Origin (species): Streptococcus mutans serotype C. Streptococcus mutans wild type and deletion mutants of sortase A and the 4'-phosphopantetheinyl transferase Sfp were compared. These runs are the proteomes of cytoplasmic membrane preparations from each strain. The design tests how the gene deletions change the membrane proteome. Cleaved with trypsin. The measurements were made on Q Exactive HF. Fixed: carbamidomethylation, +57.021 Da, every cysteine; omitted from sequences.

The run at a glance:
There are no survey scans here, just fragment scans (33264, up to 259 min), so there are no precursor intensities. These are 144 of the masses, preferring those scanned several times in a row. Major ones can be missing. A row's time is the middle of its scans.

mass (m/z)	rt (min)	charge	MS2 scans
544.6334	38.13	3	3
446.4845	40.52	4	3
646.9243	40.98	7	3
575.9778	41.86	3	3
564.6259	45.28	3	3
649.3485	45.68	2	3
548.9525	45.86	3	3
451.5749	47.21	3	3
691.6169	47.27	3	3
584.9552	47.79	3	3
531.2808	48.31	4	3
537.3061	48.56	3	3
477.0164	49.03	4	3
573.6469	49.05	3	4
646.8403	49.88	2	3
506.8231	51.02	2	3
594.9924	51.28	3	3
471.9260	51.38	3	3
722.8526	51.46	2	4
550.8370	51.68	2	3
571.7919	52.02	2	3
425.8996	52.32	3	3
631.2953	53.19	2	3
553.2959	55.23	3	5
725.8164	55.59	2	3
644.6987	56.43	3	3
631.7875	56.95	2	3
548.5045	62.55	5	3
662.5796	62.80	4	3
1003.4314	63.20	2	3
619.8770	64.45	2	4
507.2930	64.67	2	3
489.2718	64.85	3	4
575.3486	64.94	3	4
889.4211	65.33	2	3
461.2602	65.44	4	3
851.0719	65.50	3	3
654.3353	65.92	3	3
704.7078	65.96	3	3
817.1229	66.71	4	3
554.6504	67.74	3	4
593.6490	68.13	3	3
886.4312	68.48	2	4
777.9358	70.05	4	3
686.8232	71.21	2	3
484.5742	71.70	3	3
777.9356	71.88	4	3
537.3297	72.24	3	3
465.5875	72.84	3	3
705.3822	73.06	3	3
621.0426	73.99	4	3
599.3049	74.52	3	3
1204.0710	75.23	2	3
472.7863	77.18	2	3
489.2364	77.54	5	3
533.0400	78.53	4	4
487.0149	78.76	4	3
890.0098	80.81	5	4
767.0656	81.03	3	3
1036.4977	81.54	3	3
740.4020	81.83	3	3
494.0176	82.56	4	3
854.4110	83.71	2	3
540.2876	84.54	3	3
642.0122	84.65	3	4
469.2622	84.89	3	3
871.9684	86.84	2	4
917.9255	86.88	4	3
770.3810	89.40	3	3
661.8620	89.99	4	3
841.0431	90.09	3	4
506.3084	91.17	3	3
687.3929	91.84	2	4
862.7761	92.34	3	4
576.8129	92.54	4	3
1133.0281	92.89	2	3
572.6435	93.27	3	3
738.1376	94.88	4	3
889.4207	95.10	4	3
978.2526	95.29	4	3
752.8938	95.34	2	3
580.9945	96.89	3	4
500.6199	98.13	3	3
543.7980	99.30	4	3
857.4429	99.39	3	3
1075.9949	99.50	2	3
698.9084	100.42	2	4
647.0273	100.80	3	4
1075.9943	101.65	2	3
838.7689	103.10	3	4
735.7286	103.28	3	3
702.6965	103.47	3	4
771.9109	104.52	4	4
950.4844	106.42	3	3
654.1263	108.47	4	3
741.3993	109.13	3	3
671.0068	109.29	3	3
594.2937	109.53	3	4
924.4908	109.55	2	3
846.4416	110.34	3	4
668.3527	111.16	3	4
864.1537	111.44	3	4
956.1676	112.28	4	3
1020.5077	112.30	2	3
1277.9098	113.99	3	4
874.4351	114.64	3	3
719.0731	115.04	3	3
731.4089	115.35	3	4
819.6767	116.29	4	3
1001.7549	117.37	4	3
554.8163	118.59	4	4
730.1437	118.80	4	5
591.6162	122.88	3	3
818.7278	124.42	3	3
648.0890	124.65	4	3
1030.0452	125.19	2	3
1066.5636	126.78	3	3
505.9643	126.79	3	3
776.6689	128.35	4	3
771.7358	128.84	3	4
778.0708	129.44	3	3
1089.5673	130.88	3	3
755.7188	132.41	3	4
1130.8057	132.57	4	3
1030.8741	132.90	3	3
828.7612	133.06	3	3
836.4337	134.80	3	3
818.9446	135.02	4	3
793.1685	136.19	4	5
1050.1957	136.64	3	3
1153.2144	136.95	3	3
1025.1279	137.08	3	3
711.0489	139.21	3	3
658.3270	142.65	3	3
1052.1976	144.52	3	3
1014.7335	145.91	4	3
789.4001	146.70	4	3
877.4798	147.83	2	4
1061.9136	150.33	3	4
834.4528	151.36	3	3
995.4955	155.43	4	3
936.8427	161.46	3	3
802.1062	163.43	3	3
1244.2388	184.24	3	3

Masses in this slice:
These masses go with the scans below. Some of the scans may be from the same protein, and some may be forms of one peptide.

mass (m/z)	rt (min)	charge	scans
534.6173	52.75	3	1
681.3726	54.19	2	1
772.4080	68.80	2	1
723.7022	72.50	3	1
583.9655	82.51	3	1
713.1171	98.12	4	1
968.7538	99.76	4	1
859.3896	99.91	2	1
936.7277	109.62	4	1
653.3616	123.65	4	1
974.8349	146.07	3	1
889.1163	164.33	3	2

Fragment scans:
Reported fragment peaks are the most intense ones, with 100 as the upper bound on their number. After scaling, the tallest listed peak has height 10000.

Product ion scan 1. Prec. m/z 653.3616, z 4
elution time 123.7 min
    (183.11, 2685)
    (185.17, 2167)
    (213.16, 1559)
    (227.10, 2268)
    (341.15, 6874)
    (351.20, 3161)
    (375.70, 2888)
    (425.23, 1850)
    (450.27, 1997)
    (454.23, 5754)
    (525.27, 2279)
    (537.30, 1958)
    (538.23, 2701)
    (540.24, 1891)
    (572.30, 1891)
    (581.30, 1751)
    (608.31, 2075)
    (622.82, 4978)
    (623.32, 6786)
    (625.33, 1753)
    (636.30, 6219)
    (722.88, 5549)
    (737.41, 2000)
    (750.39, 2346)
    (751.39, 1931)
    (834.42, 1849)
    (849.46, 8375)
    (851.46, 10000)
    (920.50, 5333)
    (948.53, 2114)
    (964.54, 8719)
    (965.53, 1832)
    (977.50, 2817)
Fragment annotation: y3 351.20, y4 450.27, y5 537.30, y7 737.41, y8 851.46, y9 964.54, b4 538.23, b6 750.39, b6²⁺ 375.70, b7 849.46, b7²⁺ 425.23, b8 920.50, b9 977.50, b11²⁺ 581.30, b11-H2O²⁺ 572.30, b12-H2O²⁺ 622.82, b12-NH3²⁺ 623.32, b14-H2O²⁺ 722.88, internal IV-CO 185.17, internal IV 213.16
Proposed peptide: RDEHIVVAGPSTLSALLNSLSVGFK
Est. probability: 99%

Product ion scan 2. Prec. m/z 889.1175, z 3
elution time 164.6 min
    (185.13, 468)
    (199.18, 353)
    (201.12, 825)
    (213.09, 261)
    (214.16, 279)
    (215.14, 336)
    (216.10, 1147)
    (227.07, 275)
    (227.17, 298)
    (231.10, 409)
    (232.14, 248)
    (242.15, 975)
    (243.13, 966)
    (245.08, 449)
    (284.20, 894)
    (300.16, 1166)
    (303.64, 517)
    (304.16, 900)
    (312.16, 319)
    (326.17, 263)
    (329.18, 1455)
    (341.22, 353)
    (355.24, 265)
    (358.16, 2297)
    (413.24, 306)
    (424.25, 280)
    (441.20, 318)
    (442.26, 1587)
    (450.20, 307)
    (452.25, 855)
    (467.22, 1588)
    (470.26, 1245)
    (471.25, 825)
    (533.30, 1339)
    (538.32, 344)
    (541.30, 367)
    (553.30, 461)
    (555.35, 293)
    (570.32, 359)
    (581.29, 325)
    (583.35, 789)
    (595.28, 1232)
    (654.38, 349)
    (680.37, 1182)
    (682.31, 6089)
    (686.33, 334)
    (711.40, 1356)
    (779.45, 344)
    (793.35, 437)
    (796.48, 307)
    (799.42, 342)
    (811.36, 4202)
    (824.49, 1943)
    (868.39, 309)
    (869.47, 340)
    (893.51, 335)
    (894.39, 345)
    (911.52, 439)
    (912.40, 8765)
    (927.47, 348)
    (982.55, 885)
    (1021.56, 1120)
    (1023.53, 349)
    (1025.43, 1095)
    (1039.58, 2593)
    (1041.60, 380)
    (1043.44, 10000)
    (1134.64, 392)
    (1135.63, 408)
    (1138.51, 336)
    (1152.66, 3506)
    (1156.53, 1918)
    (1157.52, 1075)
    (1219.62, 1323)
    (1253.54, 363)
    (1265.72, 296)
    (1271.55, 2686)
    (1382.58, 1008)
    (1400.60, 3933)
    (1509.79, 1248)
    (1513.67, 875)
Fragment annotation: y2 304.16, y3 467.22, y4 595.28, y5 682.31, y6 811.36, y7 912.40, y8 1043.44, y9 1156.53, y10 1271.55, y11 1400.60, y12 1513.67, b3 284.20, b4 341.22, b5 470.26, b6 583.35, b7 711.40, b8 824.49, b9 911.52, b10 1039.58, b11 1152.66, b14 1509.79, y3-NH3 450.20, y6-H2O 793.35, y7-H2O 894.39, y8-H2O 1025.43, y9-H2O 1138.51, y10-H2O 1253.54, y11-H2O 1382.58, b5-H2O 452.25, b9-H2O 893.51, b10-H2O 1021.56, b11-H2O 1134.64, b11-NH3 1135.63, a5 442.26, a6 555.35, internal IL-CO 199.18, internal LS 201.12, internal TE-H2O 213.09, internal LQ-CO 214.16, internal EL-CO 215.14, internal SQ 216.10, internal ED-H2O 227.07, internal IL 227.17, internal TE 231.10, internal LQ 242.15, internal EL 243.13, internal ED 245.08, internal LGE 300.16, internal QLS 329.18, internal LQL 355.24, internal IED 358.16, internal IIED 471.25
Proposed peptide: GILGELQLSQIIEDIMTESQYER
Est. probability: 99%

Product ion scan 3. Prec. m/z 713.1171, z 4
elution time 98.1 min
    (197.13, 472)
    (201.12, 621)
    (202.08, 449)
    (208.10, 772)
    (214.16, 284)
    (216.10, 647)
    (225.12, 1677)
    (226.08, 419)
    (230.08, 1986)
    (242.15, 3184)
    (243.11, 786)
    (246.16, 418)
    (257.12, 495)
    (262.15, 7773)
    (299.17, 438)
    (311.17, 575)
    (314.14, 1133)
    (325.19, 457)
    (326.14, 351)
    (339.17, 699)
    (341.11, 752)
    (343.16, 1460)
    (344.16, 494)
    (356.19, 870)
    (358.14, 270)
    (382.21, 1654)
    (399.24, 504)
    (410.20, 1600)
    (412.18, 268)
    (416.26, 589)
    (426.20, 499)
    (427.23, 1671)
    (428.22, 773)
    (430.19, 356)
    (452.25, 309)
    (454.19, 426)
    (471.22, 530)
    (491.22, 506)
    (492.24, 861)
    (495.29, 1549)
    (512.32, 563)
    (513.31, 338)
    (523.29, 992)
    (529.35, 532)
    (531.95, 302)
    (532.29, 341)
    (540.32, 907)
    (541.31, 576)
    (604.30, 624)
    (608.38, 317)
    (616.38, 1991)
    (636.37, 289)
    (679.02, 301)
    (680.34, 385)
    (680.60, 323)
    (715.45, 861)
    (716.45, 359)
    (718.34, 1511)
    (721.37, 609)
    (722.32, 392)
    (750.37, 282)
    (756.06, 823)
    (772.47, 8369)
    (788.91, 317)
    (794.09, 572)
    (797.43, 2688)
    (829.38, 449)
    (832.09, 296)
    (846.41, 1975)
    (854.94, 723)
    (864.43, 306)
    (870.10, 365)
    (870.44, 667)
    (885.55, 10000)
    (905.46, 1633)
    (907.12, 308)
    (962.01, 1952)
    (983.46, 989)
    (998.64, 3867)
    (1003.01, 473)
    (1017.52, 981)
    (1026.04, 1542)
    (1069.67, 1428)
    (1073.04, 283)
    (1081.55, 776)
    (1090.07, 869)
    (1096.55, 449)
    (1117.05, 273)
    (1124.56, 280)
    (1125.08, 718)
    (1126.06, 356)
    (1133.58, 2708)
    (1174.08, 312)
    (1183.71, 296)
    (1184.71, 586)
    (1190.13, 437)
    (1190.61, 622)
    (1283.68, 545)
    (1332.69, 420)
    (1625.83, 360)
Fragment annotation: y2 262.15, y4 491.22, y5 604.30, y6 718.34, y7 846.41, y8 983.46, y8²⁺ 492.24, y9 1096.55, y13²⁺ 797.43, y13³⁺ 531.95, y14²⁺ 854.94, y15²⁺ 905.46, y16²⁺ 962.01, y17²⁺ 1026.04, y18²⁺ 1090.07, y19²⁺ 1133.58, y19³⁺ 756.06, y20²⁺ 1190.13, y21³⁺ 832.09, y22³⁺ 870.10, b2 242.15, b3 356.19, b4 471.22, y7-NH3 829.38, y13-NH3²⁺ 788.91, y17-NH3²⁺ 1017.52, y18-NH3²⁺ 1081.55, y19-NH3²⁺ 1125.08, b2-NH3 225.12, b3-NH3 339.17, b4-NH3 454.19, b10-NH3 1124.56, a2 214.16, internal NDL 343.16, internal SQQ 344.16, internal QND 358.14, internal LRE 399.24, internal NDLS 430.19, y13³⁺ isotope 532.29, y22³⁺ isotope 870.44
Proposed peptide: LQNDLSQQLTDLREVLHQNLNDSR
Est. probability: 99%
Probable second peptide in the scan: LGANAILGVSIAVAR, charge 2, m/z 712.93; its peaks: y2 246.16, y4 416.26, b5 427.23, y5 529.35, b6 540.32, y6 616.38, y8 772.47, y9 885.55, y10 998.64, y11 1069.67, y12 1183.71

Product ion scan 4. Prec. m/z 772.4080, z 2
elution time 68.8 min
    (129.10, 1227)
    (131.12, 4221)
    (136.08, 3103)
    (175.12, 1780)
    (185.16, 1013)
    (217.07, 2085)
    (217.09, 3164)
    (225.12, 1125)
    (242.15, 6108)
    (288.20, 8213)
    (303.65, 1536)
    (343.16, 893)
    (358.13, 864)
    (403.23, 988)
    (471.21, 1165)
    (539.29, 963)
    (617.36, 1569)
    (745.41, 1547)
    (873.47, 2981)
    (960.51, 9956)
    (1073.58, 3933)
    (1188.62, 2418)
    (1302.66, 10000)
Fragment annotation: y1 175.12, y2 288.20, y3 403.23, y5 617.36, y6 745.41, y7 873.47, y8 960.51, y9 1073.58, y10 1188.62, y11 1302.66, b2 242.15, b2-NH3 225.12, internal NDL 343.16, internal QND 358.13
Proposed peptide: LQNDLSQQLTDLR
Est. probability: 99%

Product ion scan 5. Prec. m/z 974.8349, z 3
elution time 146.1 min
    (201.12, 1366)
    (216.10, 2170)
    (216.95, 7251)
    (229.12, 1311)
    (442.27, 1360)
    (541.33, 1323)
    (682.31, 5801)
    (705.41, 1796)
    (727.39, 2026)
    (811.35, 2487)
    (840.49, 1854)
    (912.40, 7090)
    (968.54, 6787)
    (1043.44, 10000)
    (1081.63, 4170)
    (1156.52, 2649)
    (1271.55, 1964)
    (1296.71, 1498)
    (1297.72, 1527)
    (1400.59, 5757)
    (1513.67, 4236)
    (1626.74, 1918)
Compared with scan 2, the neutral mass is about 257.15 Da heavier. Shared peaks include scan 2's y5, y6, y7, y8, y9, y10, y11 and y12. Shifted by that mass: scan 2's b6 to 840.49 (b8 here), b7 to 968.54 (b9 here), b8 to 1081.63 (b10 here), b10 to 1296.71 (b12 here).
Fragment annotation: y5 682.31, y6 811.35, y7 912.40, y8 1043.44, y9 1156.52, y10 1271.55, y11 1400.59, y12 1513.67, y13 1626.74, b7 727.39, b8 840.49, b9 968.54, b10 1081.63, b10²⁺ 541.33, b12 1296.71, b13²⁺ 705.41, internal LS 201.12, internal SQ 216.10, b12 isotope 1297.72
Proposed peptide: TRGILGELQLSQIIEDIMTESQYER
Est. probability: 99%

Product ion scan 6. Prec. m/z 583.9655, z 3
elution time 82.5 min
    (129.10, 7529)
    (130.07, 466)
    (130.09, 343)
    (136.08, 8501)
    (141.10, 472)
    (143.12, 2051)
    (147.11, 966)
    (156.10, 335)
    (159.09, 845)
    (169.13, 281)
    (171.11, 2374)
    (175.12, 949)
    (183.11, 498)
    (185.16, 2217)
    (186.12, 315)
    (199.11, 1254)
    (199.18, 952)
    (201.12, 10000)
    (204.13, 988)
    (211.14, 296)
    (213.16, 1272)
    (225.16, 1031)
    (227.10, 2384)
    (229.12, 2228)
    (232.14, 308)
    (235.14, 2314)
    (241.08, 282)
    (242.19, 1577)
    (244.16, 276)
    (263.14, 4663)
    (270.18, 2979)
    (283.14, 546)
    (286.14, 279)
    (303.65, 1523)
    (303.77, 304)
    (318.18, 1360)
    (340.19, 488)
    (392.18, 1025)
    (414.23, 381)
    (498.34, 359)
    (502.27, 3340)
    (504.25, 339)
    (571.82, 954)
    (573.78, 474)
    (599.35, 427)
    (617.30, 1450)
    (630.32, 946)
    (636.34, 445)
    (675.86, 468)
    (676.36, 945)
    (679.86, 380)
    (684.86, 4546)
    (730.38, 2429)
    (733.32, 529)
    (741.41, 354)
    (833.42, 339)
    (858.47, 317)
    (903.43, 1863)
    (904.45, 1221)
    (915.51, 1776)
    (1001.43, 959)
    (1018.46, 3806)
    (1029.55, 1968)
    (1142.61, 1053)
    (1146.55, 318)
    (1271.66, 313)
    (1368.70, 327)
Fragment annotation: y1 147.11, y2 204.13, y3 318.18, y4 504.25, y6 733.32, y8 903.43, y9 1018.46, y10 1146.55, y10²⁺ 573.78, y11²⁺ 630.32, y12²⁺ 679.86, b2 229.12, b3 392.18, y1-H2O 129.10, y1-NH3 130.09, y2-H2O 186.12, y9-NH3 1001.43, a2 201.12, internal N[+0.9840]GL 286.14, internal LKN[+0.9840]G 414.23, Imm-Y 136.08, Imm-W 159.09
Proposed peptide: DLYVLKN[+0.9840]GLDNWNGK
Est. probability: 98%

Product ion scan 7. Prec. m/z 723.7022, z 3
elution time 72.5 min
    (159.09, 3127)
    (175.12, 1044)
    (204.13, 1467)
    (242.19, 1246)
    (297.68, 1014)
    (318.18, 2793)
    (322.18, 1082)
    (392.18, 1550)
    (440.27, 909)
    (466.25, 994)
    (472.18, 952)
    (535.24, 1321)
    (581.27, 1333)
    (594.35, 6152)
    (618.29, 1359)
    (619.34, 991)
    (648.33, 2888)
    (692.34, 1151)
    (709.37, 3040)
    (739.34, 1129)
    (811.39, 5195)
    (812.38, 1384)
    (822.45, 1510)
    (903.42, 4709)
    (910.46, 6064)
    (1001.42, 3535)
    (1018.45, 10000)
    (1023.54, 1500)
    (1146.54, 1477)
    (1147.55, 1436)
Compared with scan 6, the neutral mass is about 419.21 Da heavier. Shared peaks include that scan's y2, y3, y8, y9 and y10. Shifted by that mass: scan 6's b2 to 648.33 (b6 here), b3 to 811.39 (b7 here).
Fragment annotation: y2 204.13, y3 318.18, y5 618.29, y8 903.42, y9 1018.45, y10 1146.54, b5 535.24, b6 648.33, b7 811.39, b8 910.46, b9 1023.54, y9-NH3 1001.42, internal LK 242.19, internal DLY 392.18, Imm-W 159.09
Proposed peptide: AGYKDLYVLKN[+0.9840]GLDNWNGK
Est. probability: 90%

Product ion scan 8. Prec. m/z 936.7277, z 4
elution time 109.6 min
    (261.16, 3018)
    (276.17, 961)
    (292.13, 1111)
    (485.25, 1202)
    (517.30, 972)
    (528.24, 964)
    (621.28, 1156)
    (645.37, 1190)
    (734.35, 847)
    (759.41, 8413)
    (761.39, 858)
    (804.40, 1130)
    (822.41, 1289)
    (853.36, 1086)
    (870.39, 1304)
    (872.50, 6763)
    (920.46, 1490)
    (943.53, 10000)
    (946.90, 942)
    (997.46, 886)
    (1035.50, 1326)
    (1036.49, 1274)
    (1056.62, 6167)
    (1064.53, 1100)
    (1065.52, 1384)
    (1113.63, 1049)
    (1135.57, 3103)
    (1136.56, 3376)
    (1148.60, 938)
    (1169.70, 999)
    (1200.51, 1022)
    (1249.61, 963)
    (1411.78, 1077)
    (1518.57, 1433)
Fragment annotation: y2 276.17, y4 517.30, y5 645.37, y6 759.41, y7 872.50, y8 943.53, y9 1056.62, y10 1169.70, y12 1411.78, b8-H2O 853.36, internal YQ 292.13
Proposed peptide: LDDNADNLSDQVSYQLEVANKNQLLAINQQLTR
Est. probability: 50%
Alternatives: LDNNADNLSDQVSYQLEVANKNQLLAINQQLTR via the M+1 peak (prob. 40%)

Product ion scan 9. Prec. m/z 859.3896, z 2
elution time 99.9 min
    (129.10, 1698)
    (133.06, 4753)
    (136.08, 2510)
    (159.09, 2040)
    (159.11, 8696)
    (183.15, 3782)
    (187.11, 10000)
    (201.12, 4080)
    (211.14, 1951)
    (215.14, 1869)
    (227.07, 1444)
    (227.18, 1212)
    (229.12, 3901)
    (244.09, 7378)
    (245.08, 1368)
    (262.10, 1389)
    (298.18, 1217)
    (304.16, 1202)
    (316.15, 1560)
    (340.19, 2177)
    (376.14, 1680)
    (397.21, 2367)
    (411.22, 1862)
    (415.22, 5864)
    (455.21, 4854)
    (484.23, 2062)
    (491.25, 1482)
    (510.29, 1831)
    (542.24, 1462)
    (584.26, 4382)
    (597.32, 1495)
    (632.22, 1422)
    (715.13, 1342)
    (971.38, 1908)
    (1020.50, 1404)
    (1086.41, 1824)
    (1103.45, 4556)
Fragment annotation: y1 133.06, y2 262.10, y3 376.14, y10 1103.45, b2 187.11, b4 415.22, y2-H2O 244.09, y2-NH3 245.08, y6-NH3 632.22, y10-NH3 1086.41, b4-H2O 397.21, b5-H2O 510.29, b6-H2O 597.32, a2 159.11, internal PL-CO 183.15, internal LS 201.12, internal PL 211.14, internal LD 229.12, internal LSP 298.18, internal DLS 316.15, internal PLE 340.19, internal PLED 455.21, internal PLEDE 584.26
Proposed peptide: SVLDLSPLEDEGSNEN
Est. probability: 90%

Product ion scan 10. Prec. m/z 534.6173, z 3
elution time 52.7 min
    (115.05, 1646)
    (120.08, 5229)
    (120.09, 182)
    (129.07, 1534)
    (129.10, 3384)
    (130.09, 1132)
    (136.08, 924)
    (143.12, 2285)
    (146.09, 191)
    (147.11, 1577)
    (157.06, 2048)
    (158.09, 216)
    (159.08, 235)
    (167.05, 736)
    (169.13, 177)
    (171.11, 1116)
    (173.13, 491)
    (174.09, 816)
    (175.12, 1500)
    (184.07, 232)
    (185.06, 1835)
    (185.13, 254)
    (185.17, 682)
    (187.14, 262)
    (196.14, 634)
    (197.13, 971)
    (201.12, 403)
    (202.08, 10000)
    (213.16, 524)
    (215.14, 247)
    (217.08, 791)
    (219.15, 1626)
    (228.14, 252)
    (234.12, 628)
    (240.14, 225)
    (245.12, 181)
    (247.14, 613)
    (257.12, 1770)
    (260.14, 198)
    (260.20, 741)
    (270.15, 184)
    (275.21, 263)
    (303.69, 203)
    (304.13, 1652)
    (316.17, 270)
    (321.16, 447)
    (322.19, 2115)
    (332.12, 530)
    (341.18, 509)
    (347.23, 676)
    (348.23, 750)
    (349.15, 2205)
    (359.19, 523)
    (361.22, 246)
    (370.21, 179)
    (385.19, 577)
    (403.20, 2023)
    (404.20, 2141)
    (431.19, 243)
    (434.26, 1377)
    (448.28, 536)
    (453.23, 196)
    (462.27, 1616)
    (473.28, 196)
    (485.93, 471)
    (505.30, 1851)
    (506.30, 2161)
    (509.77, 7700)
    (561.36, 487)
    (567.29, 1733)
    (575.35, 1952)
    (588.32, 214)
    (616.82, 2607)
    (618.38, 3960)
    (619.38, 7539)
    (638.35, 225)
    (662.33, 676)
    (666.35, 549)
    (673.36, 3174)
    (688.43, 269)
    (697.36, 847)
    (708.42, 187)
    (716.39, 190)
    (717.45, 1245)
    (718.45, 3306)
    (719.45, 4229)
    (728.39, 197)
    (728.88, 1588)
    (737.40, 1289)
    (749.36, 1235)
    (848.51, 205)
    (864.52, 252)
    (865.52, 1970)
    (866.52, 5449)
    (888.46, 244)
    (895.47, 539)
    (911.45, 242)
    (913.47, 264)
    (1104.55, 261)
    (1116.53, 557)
Fragment annotation: y1 175.12, y2 322.19, y5 662.33, y6 749.36, y7²⁺ 453.23, y8²⁺ 509.77, y9²⁺ 567.29, y10²⁺ 616.82, y11²⁺ 673.36, y12²⁺ 737.40, b2 129.07, b3 257.12, b4 370.21, y1-NH3 158.09, y9-NH3 1116.53, y12-H2O²⁺ 728.39, y12-NH3²⁺ 728.88, Imm-F 120.08
Proposed peptide: GAQIVDLRSPNEFR
Est. probability: 99%
Probable second peptide in the scan: SNFVLASSLK, charge 2, m/z 533.30; its peaks: y1 147.11, b2 202.08, y2 260.20, y3 347.23, b3 349.15, y4 434.26, y5 505.30, y6 618.38, y7 717.45, y8 864.52

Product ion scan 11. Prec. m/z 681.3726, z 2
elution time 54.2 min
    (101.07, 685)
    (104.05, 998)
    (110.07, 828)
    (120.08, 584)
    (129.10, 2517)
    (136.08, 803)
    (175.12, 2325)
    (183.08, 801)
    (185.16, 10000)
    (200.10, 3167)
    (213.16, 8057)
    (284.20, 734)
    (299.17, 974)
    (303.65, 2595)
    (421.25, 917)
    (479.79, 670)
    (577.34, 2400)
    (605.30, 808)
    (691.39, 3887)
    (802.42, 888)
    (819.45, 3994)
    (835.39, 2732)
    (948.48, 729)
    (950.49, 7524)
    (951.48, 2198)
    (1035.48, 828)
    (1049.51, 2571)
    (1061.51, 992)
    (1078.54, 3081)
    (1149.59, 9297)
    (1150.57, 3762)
Fragment annotation: y1 175.12, y3 421.25, y5 577.34, y6 691.39, y7 819.45, y8 950.49, y9 1078.54, y10 1149.59, b2 213.16, b3 284.20, y7-NH3 802.42, y9-NH3 1061.51, a2 185.16, internal AQ 200.10, internal VAQ 299.17, Imm-Q 101.07, Imm-M 104.05, Imm-F 120.08
Proposed peptide: IVAQMQNGVFVR
Est. probability: 99%

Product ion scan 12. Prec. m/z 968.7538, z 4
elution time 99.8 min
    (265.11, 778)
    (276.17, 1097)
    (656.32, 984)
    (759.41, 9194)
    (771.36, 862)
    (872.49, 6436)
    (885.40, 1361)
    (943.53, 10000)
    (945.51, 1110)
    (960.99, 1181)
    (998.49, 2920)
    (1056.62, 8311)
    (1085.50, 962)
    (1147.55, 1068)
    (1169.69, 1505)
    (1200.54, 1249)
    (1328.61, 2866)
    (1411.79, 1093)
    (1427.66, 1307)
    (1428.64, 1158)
Fragment annotation: y2 276.17, y6 759.41, y7 872.49, y8 943.53, y9 1056.62, y10 1169.69, y12 1411.79, b7 771.36, b8 885.40, b9 998.49, b11 1200.54, b12 1328.61, b13 1427.66
Proposed peptide: KLDNNADNLSDQVSYQLEVANKNQLLAINQQLTR via the M+1 peak
Est. probability: 90%

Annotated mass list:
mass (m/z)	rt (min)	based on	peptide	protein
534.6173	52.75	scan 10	GAQIVDLRSPNEFR	Rhodanese-like domain-containing protein (A0AAX1JZH3)
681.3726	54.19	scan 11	IVAQMQNGVFVR	a variant or close relative of pyrB
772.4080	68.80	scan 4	LQNDLSQQLTDLR	rmuC
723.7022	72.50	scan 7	AGYKDLYVLKN[+0.9840]GLDNWNGK	Rhodanese-like domain-containing protein (A0AAX1JZH3)
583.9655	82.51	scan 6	DLYVLKN[+0.9840]GLDNWNGK	Rhodanese-like domain-containing protein (A0AAX1JZH3)
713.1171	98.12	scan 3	LQNDLSQQLTDLREVLHQNLNDSR	rmuC
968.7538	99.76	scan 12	KLDNNADNLSDQVSYQLEVANKNQLLAINQQLTR via the M+1 peak	rmuC
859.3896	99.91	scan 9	SVLDLSPLEDEGSNEN	rmuC
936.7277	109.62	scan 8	LDDNADNLSDQVSYQLEVANKNQLLAINQQLTR (only a guess)	rmuC (or a close relative), if the peptide is right
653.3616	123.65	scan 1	RDEHIVVAGPSTLSALLNSLSVGFK	rmuC
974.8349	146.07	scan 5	TRGILGELQLSQIIEDIMTESQYER	rmuC
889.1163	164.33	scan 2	GILGELQLSQIIEDIMTESQYER	rmuC

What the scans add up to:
- Scans 1, 2, 3, 4, 5, 9 and 12: 7 peptides of DNA recombination protein RmuC (rmuC, A0AAX1K0M4). These scans cover residues 33-90, 178-202, 314-338 and 409-424 of its 424 residues. Scan 8 may belong here too.
- Scans 6, 7 and 10: 3 peptides of Rhodanese-like domain-containing protein (IGS65_005215, A0AAX1JZH3). These scans cover residues 44-57 and 106-124 of its 129 residues.